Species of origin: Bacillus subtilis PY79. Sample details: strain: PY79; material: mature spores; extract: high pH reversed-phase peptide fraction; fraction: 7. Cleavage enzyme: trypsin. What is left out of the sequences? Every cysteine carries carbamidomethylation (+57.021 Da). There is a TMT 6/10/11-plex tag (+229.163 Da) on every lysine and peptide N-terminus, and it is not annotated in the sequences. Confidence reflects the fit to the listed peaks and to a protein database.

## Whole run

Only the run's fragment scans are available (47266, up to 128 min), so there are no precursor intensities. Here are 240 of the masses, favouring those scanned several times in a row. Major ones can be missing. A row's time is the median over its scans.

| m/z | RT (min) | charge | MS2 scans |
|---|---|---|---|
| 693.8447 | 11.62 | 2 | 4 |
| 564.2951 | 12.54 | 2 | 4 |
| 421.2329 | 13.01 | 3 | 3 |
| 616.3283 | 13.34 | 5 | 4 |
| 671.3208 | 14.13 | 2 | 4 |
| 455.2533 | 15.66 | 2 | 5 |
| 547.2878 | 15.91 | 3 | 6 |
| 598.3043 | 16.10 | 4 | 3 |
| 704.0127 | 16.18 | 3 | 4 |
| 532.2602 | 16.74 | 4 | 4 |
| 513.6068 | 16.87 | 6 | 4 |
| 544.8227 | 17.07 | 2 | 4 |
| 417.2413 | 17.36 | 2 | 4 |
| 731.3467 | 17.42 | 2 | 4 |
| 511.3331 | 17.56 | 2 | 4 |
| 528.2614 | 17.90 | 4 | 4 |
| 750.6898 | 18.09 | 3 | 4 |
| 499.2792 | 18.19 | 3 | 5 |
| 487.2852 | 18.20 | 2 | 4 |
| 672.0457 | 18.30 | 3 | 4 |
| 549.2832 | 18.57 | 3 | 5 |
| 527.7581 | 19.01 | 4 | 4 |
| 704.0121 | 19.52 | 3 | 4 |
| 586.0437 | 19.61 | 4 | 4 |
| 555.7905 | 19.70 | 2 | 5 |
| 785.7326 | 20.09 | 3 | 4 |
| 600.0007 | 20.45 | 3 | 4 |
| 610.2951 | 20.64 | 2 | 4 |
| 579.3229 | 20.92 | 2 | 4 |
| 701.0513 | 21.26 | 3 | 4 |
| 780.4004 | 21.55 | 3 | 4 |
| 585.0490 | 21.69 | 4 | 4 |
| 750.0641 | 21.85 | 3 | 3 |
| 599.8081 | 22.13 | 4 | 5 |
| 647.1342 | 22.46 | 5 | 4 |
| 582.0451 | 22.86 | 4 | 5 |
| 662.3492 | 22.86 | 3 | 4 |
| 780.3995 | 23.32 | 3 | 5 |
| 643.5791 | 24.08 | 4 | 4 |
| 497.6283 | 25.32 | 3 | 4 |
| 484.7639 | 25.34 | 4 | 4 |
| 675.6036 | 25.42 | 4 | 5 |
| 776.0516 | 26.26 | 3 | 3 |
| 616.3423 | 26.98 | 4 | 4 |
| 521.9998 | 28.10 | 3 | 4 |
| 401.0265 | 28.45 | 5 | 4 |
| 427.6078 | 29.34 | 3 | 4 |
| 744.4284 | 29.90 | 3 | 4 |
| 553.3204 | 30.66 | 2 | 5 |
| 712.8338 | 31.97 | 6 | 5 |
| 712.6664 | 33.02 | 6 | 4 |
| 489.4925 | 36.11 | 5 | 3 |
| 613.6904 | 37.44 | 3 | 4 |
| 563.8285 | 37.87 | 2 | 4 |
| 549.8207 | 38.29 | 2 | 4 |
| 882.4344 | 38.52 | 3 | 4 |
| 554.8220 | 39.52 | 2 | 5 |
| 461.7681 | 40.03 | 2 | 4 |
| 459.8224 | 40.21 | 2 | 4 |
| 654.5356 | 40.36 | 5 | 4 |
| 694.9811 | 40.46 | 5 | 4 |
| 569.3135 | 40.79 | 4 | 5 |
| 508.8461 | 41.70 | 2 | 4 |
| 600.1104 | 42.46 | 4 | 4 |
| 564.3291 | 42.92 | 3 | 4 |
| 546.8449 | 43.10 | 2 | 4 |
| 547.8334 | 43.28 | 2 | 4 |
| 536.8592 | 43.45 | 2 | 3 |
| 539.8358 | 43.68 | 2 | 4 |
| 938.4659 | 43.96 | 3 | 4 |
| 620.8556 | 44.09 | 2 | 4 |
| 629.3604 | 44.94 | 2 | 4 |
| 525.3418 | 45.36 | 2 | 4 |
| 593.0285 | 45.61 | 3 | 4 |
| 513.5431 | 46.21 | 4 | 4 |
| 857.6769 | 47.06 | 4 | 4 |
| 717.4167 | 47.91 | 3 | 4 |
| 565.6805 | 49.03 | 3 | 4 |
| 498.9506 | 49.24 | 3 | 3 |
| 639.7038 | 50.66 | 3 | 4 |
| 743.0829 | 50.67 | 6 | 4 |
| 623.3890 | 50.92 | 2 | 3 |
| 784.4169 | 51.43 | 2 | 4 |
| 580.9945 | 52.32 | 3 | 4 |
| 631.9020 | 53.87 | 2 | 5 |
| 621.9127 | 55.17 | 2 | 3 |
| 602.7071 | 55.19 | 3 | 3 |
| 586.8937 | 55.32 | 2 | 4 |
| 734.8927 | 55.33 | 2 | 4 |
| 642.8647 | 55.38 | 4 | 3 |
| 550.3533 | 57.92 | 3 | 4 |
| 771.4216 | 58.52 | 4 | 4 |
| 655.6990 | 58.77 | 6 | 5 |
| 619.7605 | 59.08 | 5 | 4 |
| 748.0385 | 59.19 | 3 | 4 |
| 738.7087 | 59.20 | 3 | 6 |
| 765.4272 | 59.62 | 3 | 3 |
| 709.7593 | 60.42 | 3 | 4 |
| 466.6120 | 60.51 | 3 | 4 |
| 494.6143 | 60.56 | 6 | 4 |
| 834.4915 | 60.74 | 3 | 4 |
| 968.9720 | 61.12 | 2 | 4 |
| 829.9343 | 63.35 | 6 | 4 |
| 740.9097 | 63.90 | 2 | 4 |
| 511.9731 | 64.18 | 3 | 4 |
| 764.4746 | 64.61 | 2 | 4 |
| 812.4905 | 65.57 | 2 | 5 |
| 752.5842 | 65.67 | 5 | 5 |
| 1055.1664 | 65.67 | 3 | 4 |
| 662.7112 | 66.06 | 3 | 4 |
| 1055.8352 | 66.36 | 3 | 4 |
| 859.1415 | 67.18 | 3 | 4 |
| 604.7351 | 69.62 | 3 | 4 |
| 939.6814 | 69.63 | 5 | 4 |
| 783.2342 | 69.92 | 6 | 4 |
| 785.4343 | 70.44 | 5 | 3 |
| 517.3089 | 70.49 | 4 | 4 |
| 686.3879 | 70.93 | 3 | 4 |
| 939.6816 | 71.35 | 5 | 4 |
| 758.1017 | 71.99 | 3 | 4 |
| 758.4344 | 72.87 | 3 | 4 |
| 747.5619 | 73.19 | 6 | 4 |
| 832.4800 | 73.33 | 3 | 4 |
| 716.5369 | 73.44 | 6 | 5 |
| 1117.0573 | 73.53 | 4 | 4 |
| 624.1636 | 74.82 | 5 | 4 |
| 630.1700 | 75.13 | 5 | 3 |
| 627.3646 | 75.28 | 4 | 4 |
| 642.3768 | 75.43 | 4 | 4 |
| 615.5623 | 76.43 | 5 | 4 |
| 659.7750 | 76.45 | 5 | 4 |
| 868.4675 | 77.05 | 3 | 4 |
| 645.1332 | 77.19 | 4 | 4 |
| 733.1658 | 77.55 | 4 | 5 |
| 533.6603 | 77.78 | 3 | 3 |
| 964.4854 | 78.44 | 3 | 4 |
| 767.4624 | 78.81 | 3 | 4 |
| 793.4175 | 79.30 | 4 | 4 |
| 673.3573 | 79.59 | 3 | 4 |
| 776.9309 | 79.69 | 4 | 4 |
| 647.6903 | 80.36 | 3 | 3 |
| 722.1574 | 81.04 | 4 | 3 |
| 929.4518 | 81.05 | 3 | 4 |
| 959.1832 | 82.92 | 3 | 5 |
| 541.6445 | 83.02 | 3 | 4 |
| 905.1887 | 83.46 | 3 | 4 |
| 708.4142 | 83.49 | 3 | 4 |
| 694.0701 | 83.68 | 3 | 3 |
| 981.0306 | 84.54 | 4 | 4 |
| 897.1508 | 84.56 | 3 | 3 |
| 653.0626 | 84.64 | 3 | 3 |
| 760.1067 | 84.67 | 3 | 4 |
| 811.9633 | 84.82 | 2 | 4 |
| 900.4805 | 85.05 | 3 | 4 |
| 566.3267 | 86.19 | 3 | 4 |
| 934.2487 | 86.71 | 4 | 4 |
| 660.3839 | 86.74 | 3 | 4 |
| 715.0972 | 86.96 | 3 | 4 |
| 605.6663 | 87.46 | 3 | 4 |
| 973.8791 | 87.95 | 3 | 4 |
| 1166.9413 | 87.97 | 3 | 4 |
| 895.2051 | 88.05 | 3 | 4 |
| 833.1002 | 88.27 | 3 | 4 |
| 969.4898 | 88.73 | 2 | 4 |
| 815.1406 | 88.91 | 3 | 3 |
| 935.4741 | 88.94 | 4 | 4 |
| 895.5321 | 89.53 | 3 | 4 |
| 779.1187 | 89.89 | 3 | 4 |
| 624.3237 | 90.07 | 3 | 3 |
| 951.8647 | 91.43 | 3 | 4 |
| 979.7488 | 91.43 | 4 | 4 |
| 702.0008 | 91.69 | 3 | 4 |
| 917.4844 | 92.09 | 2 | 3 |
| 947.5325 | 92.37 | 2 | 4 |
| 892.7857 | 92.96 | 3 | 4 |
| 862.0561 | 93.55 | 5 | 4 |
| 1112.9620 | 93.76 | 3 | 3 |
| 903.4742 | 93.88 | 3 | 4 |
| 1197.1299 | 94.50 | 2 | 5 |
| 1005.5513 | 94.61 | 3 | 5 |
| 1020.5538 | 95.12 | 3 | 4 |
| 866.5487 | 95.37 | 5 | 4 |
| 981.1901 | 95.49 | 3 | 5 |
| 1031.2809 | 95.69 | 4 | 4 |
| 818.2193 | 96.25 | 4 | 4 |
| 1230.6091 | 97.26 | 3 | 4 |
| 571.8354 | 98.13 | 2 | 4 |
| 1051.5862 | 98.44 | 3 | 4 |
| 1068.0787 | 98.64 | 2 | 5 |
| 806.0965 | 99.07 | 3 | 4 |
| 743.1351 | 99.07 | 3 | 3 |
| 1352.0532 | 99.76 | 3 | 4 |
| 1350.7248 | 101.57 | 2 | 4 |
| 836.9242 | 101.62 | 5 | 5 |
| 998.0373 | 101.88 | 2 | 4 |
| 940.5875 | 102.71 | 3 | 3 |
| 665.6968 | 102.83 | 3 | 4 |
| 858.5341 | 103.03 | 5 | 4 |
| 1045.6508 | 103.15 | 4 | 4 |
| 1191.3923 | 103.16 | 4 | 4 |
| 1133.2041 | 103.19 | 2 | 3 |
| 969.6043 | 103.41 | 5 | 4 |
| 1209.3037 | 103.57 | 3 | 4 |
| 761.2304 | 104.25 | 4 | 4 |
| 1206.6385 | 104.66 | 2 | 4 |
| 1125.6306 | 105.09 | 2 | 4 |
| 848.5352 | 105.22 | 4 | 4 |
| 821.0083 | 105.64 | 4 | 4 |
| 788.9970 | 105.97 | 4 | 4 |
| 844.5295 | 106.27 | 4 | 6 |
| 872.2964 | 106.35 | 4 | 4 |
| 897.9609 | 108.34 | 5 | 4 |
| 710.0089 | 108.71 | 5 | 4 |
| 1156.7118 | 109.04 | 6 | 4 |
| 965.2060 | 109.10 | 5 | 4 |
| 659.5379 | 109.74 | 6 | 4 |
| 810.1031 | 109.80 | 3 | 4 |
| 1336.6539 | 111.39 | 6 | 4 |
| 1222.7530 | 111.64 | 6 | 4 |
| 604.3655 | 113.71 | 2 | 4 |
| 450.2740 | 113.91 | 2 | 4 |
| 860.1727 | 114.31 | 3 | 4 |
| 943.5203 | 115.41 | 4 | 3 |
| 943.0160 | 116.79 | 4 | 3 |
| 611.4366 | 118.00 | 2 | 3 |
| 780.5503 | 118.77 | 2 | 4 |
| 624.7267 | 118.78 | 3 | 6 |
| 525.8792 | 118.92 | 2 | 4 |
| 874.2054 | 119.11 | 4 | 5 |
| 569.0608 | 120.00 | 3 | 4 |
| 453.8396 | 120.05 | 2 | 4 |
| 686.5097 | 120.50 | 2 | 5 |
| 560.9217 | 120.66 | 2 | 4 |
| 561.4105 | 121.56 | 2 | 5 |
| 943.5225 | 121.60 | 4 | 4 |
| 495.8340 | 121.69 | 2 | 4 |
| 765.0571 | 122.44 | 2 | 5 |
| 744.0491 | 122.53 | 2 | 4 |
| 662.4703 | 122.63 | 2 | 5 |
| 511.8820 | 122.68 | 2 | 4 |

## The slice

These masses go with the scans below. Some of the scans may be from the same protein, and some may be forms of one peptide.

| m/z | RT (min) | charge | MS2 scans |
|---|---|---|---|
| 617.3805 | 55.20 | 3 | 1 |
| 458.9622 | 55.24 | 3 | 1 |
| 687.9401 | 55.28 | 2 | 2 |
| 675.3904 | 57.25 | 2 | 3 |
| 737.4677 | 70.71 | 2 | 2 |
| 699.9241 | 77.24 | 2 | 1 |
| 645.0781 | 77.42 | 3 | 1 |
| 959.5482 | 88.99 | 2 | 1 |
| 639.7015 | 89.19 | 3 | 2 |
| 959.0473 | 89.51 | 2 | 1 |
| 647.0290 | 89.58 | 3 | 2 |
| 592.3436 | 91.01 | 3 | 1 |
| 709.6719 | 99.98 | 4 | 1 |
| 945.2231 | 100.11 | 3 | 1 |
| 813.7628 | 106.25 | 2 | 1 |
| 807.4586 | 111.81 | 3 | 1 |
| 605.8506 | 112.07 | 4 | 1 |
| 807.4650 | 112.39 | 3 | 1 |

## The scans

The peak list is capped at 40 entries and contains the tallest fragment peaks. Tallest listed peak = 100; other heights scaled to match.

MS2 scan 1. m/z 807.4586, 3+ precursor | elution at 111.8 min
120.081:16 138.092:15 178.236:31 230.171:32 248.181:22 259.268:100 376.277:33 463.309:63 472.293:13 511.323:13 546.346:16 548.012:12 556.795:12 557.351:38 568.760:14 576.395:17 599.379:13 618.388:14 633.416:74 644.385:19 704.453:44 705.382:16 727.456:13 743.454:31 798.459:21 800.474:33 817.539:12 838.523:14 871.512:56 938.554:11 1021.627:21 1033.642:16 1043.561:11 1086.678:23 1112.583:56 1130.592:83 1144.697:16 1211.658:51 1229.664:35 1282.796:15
Matched peaks: [(120.08, "imm. F"), (230.17, "cleaved tag"), (376.28, "y(1)"), (463.31, "y(2)"), (557.35, "b(3)"), (576.40, "y(3)"), (633.42, "y(4)"), (644.39, "b(4)"), (704.45, "y(5)"), (743.45, "b(5)"), (800.47, "b(6)"), (817.54, "y(6)"), (871.51, "b(7)"), (1021.63, "y(8)"), (1043.56, "b(9)"), (1112.58, "b(10)-H2O"), (1130.59, "b(10)"), (1211.66, "b(11)-H2O"), (1229.66, "b(11)")]
Best hit: LVN[Deamidated]SVGAGDSVVAGFLAGISK (confidence 0.90)

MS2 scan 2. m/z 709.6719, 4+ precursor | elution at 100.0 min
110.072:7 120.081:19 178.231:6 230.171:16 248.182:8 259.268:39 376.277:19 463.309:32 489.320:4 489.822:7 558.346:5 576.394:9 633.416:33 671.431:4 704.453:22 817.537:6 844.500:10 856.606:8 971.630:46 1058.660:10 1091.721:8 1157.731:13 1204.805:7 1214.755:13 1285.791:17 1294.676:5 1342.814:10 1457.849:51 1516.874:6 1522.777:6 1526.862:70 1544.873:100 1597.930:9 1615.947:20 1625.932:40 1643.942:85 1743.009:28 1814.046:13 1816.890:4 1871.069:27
Matched peaks: [(120.08, "imm. F"), (230.17, "cleaved tag"), (376.28, "y(1)"), (463.31, "y(2)"), (576.39, "y(3)"), (633.42, "y(4)"), (704.45, "y(5)"), (817.54, "y(6)"), (856.61, "b(4)"), (971.63, "b(5)"), (1058.66, "b(6)"), (1157.73, "b(7)"), (1214.76, "b(8)"), (1285.79, "b(9)"), (1342.81, "b(10)"), (1457.85, "b(11)"), (1516.87, "a(12)"), (1526.86, "b(12)-H2O"), (1544.87, "b(12)"), (1615.95, "a(13)"), (1625.93, "b(13)-H2O"), (1643.94, "b(13)"), (1743.01, "b(14)"), (1814.05, "b(15)"), (1871.07, "b(16)")]
Best hit: GKLVN[Deamidated]SVGAGDSVVAGFLAGISK at M+1 (confidence 0.90)

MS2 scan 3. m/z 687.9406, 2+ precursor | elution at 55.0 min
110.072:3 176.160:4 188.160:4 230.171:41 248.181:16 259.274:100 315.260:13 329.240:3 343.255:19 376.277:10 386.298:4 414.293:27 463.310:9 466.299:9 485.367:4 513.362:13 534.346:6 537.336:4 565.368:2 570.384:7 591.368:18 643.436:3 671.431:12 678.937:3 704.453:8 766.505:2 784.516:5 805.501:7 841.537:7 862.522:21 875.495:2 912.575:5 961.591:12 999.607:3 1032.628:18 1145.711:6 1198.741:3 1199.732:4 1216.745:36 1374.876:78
Matched peaks: [(230.17, "cleaved tag"), (315.26, "a(1)"), (343.26, "b(1)"), (376.28, "y(1)"), (386.30, "a(2)"), (414.29, "b(2)"), (463.31, "y(2)"), (485.37, "a(3)"), (513.36, "b(3)"), (534.35, "y(3)"), (570.38, "b(4)"), (591.37, "y(4)"), (643.44, "a(5)"), (671.43, "b(5)"), (678.94, "precursor-H2O 2+"), (704.45, "y(5)"), (766.51, "b(6)-H2O"), (784.52, "b(6)"), (805.50, "y(6)"), (841.54, "b(7)"), (862.52, "y(7)"), (912.58, "b(8)"), (961.59, "y(8)"), (999.61, "b(9)"), (1032.63, "y(9)"), (1374.88, "precursor")]
Best hit: LAVGTIGASK (confidence 0.99)

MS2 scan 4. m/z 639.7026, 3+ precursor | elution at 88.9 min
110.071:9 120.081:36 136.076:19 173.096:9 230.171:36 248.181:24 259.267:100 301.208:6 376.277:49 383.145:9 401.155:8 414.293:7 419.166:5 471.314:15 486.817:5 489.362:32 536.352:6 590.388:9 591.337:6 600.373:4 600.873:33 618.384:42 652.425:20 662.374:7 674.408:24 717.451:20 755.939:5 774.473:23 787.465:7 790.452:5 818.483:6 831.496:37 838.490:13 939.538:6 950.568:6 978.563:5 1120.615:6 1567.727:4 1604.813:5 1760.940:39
Matched peaks: [(120.08, "imm. F"), (136.08, "imm. Y"), (230.17, "cleaved tag"), (301.21, "b(1)"), (376.28, "y(1)"), (414.29, "b(2)"), (471.31, "b(3)"), (489.36, "y(2)"), (590.39, "a(4)"), (600.37, "b(4)-H2O"), (618.38, "b(4)"), (652.43, "y(3)"), (717.45, "b(5)"), (774.47, "b(6)"), (831.50, "b(7)"), (838.49, "y(5)"), (939.54, "y(6)"), (950.57, "a(8)"), (978.56, "b(8)")]
Best hit: ALGFVGGFTGEYIK (confidence 0.99)

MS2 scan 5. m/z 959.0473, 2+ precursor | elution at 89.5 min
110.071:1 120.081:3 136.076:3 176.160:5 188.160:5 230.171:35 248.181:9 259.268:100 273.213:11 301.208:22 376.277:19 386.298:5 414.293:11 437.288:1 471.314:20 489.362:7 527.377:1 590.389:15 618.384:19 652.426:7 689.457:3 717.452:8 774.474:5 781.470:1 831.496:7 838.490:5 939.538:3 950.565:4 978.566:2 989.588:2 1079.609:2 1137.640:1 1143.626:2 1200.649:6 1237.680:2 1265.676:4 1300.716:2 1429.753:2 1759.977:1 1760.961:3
Same neutral mass as scan 4, in a different charge state. Shared peaks include scan 4's b(6), b(7), b(8), y(1), y(2), y(3), y(5) and y(6).
Matched peaks: [(120.08, "imm. F"), (136.08, "imm. Y"), (230.17, "cleaved tag"), (273.21, "a(1)"), (301.21, "b(1)"), (376.28, "y(1)"), (386.30, "a(2)"), (414.29, "b(2)"), (471.31, "b(3)"), (489.36, "y(2)"), (590.39, "a(4)"), (618.38, "b(4)"), (652.43, "y(3)"), (689.46, "a(5)"), (717.45, "b(5)"), (774.47, "b(6)"), (781.47, "y(4)"), (831.50, "b(7)"), (838.49, "y(5)"), (939.54, "y(6)"), (950.57, "a(8)"), (978.57, "b(8)"), (1079.61, "b(9)"), (1143.63, "y(8)"), (1200.65, "y(9)"), (1237.68, "a(11)"), (1265.68, "b(11)"), (1429.75, "y(11)-NH3")]
Best hit: ALGFVGGFTGEYIK (confidence 0.99)

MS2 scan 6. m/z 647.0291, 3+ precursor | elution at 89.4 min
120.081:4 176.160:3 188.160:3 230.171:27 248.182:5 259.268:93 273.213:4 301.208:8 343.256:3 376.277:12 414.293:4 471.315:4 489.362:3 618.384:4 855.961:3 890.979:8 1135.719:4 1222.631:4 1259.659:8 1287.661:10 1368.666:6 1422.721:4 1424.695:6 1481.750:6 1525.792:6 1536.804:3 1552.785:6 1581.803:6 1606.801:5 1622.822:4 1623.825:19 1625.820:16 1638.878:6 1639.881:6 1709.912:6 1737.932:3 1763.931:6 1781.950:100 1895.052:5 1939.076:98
Matched peaks: [(120.08, "imm. F"), (230.17, "cleaved tag"), (273.21, "a(1)"), (301.21, "b(1)"), (376.28, "y(1)"), (414.29, "b(2)"), (471.32, "b(3)"), (489.36, "y(2)"), (618.38, "b(4)"), (1222.63, "y(9)"), (1259.66, "a(11)"), (1287.66, "b(11)"), (1525.79, "y(12)"), (1638.88, "y(13)"), (1639.88, "y(13) 13C"), (1939.08, "precursor")]
Best hit: ALGFVGGFTGEYIK, carrying a sodium ion in place of a proton (+21.982 Da) at an undetermined site (confidence 0.40); alternatively something unlisted (confidence 0.60)

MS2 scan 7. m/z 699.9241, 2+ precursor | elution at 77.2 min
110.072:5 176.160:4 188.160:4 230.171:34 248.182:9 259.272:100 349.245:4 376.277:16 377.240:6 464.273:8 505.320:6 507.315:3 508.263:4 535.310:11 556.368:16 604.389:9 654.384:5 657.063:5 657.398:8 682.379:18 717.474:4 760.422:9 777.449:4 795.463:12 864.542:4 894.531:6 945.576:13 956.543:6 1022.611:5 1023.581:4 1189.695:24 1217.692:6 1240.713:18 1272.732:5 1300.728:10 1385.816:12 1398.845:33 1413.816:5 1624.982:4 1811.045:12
Matched peaks: [(230.17, "cleaved tag"), (349.25, "a(1)"), (376.28, "y(1)"), (377.24, "b(1)"), (464.27, "b(2)"), (505.32, "y(2)"), (507.32, "a(3)"), (535.31, "b(3)"), (604.39, "y(3)"), (654.38, "a(4)"), (682.38, "b(4)"), (717.47, "y(4)"), (777.45, "b(5)-H2O"), (795.46, "b(5)"), (864.54, "y(5)"), (894.53, "b(6)"), (1022.61, "y(7)"), (1023.58, "b(7)"), (1398.85, "precursor")]
Best hit: FSAFIVEK (confidence 0.99)

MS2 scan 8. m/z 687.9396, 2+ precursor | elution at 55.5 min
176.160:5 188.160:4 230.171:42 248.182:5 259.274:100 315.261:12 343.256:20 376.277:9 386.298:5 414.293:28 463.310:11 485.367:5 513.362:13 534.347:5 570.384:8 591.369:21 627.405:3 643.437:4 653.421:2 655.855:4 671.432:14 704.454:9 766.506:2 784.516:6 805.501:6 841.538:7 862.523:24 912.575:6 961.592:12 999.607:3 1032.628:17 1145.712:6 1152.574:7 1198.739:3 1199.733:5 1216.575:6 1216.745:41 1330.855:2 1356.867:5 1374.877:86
Same precursor as scan 3. The peaks in common include scan 3's y(2), y(3), y(4), y(5), y(6), y(7), y(8) and y(9).
Matched peaks: [(230.17, "cleaved tag"), (315.26, "a(1)"), (343.26, "b(1)"), (376.28, "y(1)"), (386.30, "a(2)"), (414.29, "b(2)"), (463.31, "y(2)"), (485.37, "a(3)"), (513.36, "b(3)"), (534.35, "y(3)"), (570.38, "b(4)"), (591.37, "y(4)"), (643.44, "a(5)"), (653.42, "b(5)-H2O"), (671.43, "b(5)"), (704.45, "y(5)"), (766.51, "b(6)-H2O"), (784.52, "b(6)"), (805.50, "y(6)"), (841.54, "b(7)"), (862.52, "y(7)"), (912.58, "b(8)"), (961.59, "y(8)"), (999.61, "b(9)"), (1032.63, "y(9)"), (1374.88, "precursor")]
Best hit: LAVGTIGASK (confidence 0.99)

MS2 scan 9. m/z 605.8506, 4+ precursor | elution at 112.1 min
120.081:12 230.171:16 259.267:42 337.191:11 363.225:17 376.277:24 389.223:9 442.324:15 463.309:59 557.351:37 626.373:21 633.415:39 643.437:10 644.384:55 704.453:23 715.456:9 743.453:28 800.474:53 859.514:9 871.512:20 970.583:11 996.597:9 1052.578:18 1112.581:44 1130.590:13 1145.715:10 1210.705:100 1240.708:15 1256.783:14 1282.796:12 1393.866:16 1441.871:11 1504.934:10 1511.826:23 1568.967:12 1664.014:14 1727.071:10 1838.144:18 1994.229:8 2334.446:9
Same neutral mass as scan 1, in a different charge state and at about the same time. The peaks in common include scan 1's b(5), b(6), b(7), b(10), y(1), y(2), y(4) and y(5).
Matched peaks: [(120.08, "imm. F"), (230.17, "cleaved tag"), (376.28, "y(1)"), (442.32, "b(2)"), (463.31, "y(2)"), (557.35, "b(3)"), (626.37, "b(4)-H2O"), (633.42, "y(4)"), (644.38, "b(4)"), (704.45, "y(5)"), (715.46, "a(5)"), (743.45, "b(5)"), (800.47, "b(6)"), (871.51, "b(7)"), (1112.58, "b(10)-H2O"), (1130.59, "b(10)"), (1210.71, "precursor 2+")]
Best hit: LVN[Deamidated]SVGAGDSVVAGFLAGISK (confidence 0.99)

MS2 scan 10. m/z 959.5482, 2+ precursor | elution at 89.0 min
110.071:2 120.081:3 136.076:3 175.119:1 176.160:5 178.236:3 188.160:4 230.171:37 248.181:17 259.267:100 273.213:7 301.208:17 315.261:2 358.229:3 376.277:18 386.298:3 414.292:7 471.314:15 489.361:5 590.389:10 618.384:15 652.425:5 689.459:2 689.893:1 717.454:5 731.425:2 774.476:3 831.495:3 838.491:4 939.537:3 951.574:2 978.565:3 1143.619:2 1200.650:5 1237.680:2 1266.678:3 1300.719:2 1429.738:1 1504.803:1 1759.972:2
Matched peaks: [(120.08, "imm. F"), (136.08, "imm. Y"), (230.17, "cleaved tag"), (273.21, "a(1)"), (301.21, "b(1)"), (376.28, "y(1)"), (386.30, "a(2)"), (414.29, "b(2)"), (471.31, "b(3)"), (489.36, "y(2)"), (590.39, "a(4)"), (618.38, "b(4)"), (652.43, "y(3)"), (689.46, "a(5)"), (717.45, "b(5)"), (774.48, "b(6)"), (831.50, "b(7)"), (838.49, "y(5)"), (939.54, "y(6)"), (978.57, "b(8)"), (1143.62, "y(8)"), (1200.65, "y(9)")]
Best hit: ALGFVGGFTGEYIK at M+1 (confidence 0.99)

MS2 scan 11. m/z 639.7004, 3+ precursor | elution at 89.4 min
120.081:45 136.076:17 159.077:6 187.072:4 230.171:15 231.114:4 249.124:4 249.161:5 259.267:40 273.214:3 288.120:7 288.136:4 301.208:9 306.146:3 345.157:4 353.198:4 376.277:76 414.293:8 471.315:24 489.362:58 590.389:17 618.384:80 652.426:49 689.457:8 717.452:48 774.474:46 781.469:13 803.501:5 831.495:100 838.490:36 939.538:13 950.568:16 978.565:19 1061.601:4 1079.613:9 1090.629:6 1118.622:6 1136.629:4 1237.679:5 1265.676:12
Same neutral mass as scan 5, at another charge and at about the same time. The peaks in common include that scan's b(9), b(11), y(1), y(2), y(3), y(4), y(5) and y(6).
Matched peaks: [(120.08, "imm. F"), (136.08, "imm. Y"), (159.08, "TG internal"), (187.07, "GE internal"), (230.17, "cleaved tag"), (231.11, "FT-H2O internal"), (249.12, "FT internal"), (273.21, "a(1)"), (288.12, "TGE internal"), (288.14, "GFT-H2O internal"), (301.21, "b(1)"), (306.15, "GFT internal"), (376.28, "y(1)"), (414.29, "b(2)"), (471.32, "b(3)"), (489.36, "y(2)"), (590.39, "a(4)"), (618.38, "b(4)"), (652.43, "y(3)"), (689.46, "a(5)"), (717.45, "b(5)"), (774.47, "b(6)"), (781.47, "y(4)"), (803.50, "a(7)"), (831.50, "b(7)"), (838.49, "y(5)"), (939.54, "y(6)"), (950.57, "a(8)"), (978.57, "b(8)"), (1061.60, "b(9)-H2O"), (1079.61, "b(9)"), (1118.62, "b(10)-H2O"), (1136.63, "b(10)"), (1237.68, "a(11)"), (1265.68, "b(11)")]
Best hit: ALGFVGGFTGEYIK (confidence 0.99)

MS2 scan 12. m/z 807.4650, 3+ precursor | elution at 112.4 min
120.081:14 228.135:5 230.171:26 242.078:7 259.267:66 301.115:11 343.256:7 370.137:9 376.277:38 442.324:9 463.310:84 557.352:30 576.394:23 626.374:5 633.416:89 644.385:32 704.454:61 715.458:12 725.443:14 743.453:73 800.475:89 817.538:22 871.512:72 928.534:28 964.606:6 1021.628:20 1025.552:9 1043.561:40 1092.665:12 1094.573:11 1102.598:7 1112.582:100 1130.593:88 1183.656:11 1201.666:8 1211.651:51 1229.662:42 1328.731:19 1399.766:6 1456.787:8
Same neutral mass as scan 9, in a different charge state and at about the same time. Shared peaks include that scan's b(5), b(6), b(7), b(10), y(1), y(2), y(4) and y(5).
Matched peaks: [(120.08, "imm. F"), (228.14, "VGA internal"), (230.17, "cleaved tag"), (301.12, "GAGD internal"), (343.26, "b(1)"), (376.28, "y(1)"), (442.32, "b(2)"), (463.31, "y(2)"), (557.35, "b(3)"), (576.39, "y(3)"), (626.37, "b(4)-H2O"), (633.42, "y(4)"), (644.39, "b(4)"), (704.45, "y(5)"), (715.46, "a(5)"), (725.44, "b(5)-H2O"), (743.45, "b(5)"), (800.48, "b(6)"), (817.54, "y(6)"), (871.51, "b(7)"), (928.53, "b(8)"), (964.61, "y(7)"), (1021.63, "y(8)"), (1025.55, "b(9)-H2O"), (1043.56, "b(9)"), (1092.67, "y(9)"), (1102.60, "a(10)"), (1112.58, "b(10)-H2O"), (1130.59, "b(10)"), (1201.67, "a(11)"), (1211.65, "b(11)-H2O"), (1229.66, "b(11)"), (1328.73, "b(12)"), (1399.77, "b(13)"), (1456.79, "b(14)")]
Best hit: LVN[Deamidated]SVGAGDSVVAGFLAGISK (confidence 0.99)

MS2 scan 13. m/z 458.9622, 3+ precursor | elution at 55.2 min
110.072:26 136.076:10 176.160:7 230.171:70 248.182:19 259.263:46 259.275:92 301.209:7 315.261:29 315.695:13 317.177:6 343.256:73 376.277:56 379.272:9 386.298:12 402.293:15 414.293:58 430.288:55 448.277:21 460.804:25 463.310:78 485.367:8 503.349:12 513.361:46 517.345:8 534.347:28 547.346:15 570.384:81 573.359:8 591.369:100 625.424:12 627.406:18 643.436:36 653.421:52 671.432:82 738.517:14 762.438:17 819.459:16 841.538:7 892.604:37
The same neutral mass as scan 8, at another charge and at about the same time. Recurring here: that scan's b(3), b(4), b(5), b(7), y(1), y(2), y(3) and y(4).
Matched peaks: [(230.17, "cleaved tag"), (315.26, "a(1)"), (343.26, "b(1)"), (376.28, "y(1)"), (386.30, "a(2)"), (414.29, "b(2)"), (463.31, "y(2)"), (485.37, "a(3)"), (513.36, "b(3)"), (534.35, "y(3)"), (570.38, "b(4)"), (573.36, "y(4)-H2O"), (591.37, "y(4)"), (643.44, "a(5)"), (653.42, "b(5)-H2O"), (671.43, "b(5)"), (841.54, "b(7)")]
Best hit: LAVGTIGASK (confidence 0.99)

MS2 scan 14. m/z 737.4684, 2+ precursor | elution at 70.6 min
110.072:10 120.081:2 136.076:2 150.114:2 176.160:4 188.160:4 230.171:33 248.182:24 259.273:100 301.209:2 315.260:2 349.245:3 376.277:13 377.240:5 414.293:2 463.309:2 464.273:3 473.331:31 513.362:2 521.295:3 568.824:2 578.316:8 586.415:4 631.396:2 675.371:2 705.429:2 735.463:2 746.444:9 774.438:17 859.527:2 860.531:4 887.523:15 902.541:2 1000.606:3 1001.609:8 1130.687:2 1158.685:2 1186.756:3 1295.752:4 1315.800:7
Matched peaks: [(120.08, "imm. F"), (230.17, "cleaved tag"), (349.25, "a(1)"), (376.28, "y(1)"), (377.24, "b(1)"), (464.27, "b(2)"), (473.33, "y(2)"), (521.30, "b(3)"), (578.32, "b(4)"), (586.42, "y(3)"), (675.37, "b(5)"), (746.44, "a(6)"), (774.44, "b(6)"), (859.53, "a(7)"), (860.53, "a(7) 13C"), (887.52, "b(7)"), (1000.61, "b(8)"), (1001.61, "b(8) 13C")]
Best hit: FSGGPVIIPK at M+1 (confidence 0.99)

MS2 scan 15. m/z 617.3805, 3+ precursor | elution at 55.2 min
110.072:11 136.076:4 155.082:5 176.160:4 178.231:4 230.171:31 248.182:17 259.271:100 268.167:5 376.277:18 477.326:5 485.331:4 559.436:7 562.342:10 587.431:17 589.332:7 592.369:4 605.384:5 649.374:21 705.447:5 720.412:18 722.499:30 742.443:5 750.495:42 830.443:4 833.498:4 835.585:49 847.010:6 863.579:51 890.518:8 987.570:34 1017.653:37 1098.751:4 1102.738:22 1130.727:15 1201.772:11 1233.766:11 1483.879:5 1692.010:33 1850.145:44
Matched peaks: [(136.08, "imm. Y"), (155.08, "PG internal"), (230.17, "cleaved tag"), (268.17, "LPG internal"), (376.28, "y(1)"), (559.44, "a(1)"), (562.34, "y(3)"), (587.43, "b(1)"), (649.37, "y(4)"), (720.41, "y(5)"), (722.50, "a(2)"), (750.50, "b(2)"), (833.50, "y(6)"), (835.59, "a(3)"), (863.58, "b(3)"), (890.52, "y(7)"), (987.57, "y(8)"), (1017.65, "b(5)"), (1201.77, "b(7)"), (1850.15, "precursor")]
Best hit: KYLPGLASGEK (confidence 0.99)

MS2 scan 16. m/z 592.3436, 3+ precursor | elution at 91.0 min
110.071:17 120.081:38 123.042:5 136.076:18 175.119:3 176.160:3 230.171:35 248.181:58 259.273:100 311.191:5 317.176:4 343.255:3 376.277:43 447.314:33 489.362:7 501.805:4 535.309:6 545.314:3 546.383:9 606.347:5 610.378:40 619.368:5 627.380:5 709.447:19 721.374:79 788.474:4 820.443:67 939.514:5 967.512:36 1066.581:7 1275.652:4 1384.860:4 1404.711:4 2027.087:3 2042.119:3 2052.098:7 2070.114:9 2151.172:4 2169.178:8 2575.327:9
Matched peaks: [(120.08, "imm. F"), (136.08, "imm. Y"), (230.17, "cleaved tag"), (376.28, "y(1)"), (447.31, "y(2)"), (535.31, "b(3)"), (606.35, "b(4)"), (610.38, "y(3)"), (709.45, "y(4)"), (721.37, "b(5)"), (820.44, "b(6)"), (939.51, "a(7)"), (967.51, "b(7)"), (1066.58, "b(8)")]
Best hit: SAFADVFVVYAK (confidence 0.99)

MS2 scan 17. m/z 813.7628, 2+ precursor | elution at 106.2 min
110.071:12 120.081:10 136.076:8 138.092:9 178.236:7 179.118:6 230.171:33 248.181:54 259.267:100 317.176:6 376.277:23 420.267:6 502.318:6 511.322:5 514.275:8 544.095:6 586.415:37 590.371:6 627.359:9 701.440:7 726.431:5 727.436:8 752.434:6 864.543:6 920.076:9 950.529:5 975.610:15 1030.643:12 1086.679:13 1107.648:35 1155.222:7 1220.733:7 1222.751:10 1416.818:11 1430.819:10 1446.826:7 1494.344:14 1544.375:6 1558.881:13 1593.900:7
Matched peaks: none
Best hit: not identified

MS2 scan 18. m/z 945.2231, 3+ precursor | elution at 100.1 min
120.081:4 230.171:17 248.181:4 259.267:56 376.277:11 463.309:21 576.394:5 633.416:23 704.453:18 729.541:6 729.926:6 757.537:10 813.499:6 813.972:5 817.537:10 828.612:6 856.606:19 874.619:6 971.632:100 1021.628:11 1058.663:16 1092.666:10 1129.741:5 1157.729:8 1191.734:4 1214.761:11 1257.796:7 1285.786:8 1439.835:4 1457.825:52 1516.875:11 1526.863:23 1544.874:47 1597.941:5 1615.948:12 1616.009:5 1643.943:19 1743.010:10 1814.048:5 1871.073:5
Compared with scan 9, this peptide measures about 413.27 Da heavier. Shared peaks include scan 9's y(1), y(2), y(4) and y(5).
Matched peaks: [(120.08, "imm. F"), (230.17, "cleaved tag"), (376.28, "y(1)"), (463.31, "y(2)"), (576.39, "y(3)"), (633.42, "y(4)"), (704.45, "y(5)"), (729.54, "a(3)"), (757.54, "b(3)"), (817.54, "y(6)"), (828.61, "a(4)"), (856.61, "b(4)"), (1021.63, "y(8)"), (1092.67, "y(9)"), (1191.73, "y(10)"), (1439.84, "b(11)-NH3"), (1526.86, "b(12)-NH3")]
Best hit: GKLVNSVGAGDSVVAGFLAGISK (confidence 0.90)

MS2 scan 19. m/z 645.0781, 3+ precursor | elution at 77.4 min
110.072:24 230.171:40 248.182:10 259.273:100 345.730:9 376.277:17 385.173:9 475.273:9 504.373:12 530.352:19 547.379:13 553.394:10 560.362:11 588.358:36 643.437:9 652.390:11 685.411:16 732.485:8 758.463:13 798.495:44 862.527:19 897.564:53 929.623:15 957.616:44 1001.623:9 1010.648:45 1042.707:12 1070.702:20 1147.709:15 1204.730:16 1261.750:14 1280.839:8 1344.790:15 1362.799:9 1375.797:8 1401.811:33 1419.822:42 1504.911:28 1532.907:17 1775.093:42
Matched peaks: [(230.17, "cleaved tag"), (376.28, "y(1)"), (652.39, "y(3)"), (862.53, "y(5)"), (929.62, "a(5)"), (957.62, "b(5)"), (1042.71, "a(6)"), (1070.70, "b(6)"), (1280.84, "b(8)")]
Best hit: ALKGELPLFEK at M+1 (confidence 0.55); alternatively something unlisted (confidence 0.45)

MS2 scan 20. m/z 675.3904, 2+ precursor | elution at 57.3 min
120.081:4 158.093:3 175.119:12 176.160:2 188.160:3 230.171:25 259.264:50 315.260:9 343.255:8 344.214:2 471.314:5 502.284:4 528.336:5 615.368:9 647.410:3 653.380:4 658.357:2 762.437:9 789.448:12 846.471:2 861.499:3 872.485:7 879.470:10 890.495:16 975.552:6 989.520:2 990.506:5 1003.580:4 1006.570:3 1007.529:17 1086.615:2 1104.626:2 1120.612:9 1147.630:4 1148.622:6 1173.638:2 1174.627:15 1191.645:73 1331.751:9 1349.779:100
Matched peaks: [(120.08, "imm. F"), (158.09, "y(1)-NH3"), (175.12, "y(1)"), (230.17, "cleaved tag"), (344.21, "b(1)"), (502.28, "b(3)"), (615.37, "b(4)"), (762.44, "b(5)"), (861.50, "b(6)"), (975.55, "b(7)"), (1006.57, "y(9)"), (1349.78, "precursor")]
Best hit: NSAIFVNISR (confidence 0.90)
Probable co-eluting peptide: IQGFNTLTAR/2 at m/z 675.39, with b(2) 471.31, b(3) 528.34, b(5) 789.45, y(8) 879.47, b(6) 890.50, b(7) 1003.58, y(9) 1007.53, b(8) 1104.63

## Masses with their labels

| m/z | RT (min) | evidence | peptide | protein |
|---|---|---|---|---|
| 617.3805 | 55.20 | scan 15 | KYLPGLASGEK | fadE |
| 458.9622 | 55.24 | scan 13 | LAVGTIGASK | fadE |
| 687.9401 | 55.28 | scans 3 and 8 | LAVGTIGASK | fadE |
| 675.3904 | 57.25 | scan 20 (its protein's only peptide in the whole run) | NSAIFVNISR | yvcT (rests on one peptide) |
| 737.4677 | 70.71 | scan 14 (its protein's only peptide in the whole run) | FSGGPVIIPK at M+1 | lutC (rests on one peptide) |
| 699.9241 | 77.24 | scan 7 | FSAFIVEK | fadE |
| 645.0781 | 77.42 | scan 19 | ALKGELPLFEK at M+1 (uncertain) | fadE, if the peptide is right |
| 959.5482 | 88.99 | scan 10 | ALGFVGGFTGEYIK at M+1 | fruK |
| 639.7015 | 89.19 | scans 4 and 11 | ALGFVGGFTGEYIK | fruK |
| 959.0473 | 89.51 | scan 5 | ALGFVGGFTGEYIK | fruK |
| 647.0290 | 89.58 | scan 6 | ALGFVGGFTGEYIK and a sodium ion in place of a proton (+21.982 Da), position not fixed by the fragments (only a guess) | fruK, if the peptide is right |
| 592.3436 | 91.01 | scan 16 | SAFADVFVVYAK | fadE |
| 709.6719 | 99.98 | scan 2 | GKLVN[Deamidated]SVGAGDSVVAGFLAGISK at M+1 | fruK |
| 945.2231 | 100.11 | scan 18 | GKLVNSVGAGDSVVAGFLAGISK | fruK |
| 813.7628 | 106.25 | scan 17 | no label | - |
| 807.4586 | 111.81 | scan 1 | LVN[Deamidated]SVGAGDSVVAGFLAGISK | fruK |
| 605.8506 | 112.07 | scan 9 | LVN[Deamidated]SVGAGDSVVAGFLAGISK | fruK |
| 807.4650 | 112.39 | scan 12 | LVN[Deamidated]SVGAGDSVVAGFLAGISK | fruK |

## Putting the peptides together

- Scans 1, 2, 4, 5, 9, 10, 11, 12 and 18: 3 peptides of 1-phosphofructokinase (fruK, O31714). These scans cover residues 55-68 and 239-261 of its 303 residues. Scan 6 may belong here too.
- Scans 3, 7, 8, 13, 15 and 16: 4 peptides of Probable acyl-CoA dehydrogenase (fadE, O32176). These scans cover residues 134-144, 187-198, 204-211 and 269-278 of its 594 residues. Scan 19 may belong here too.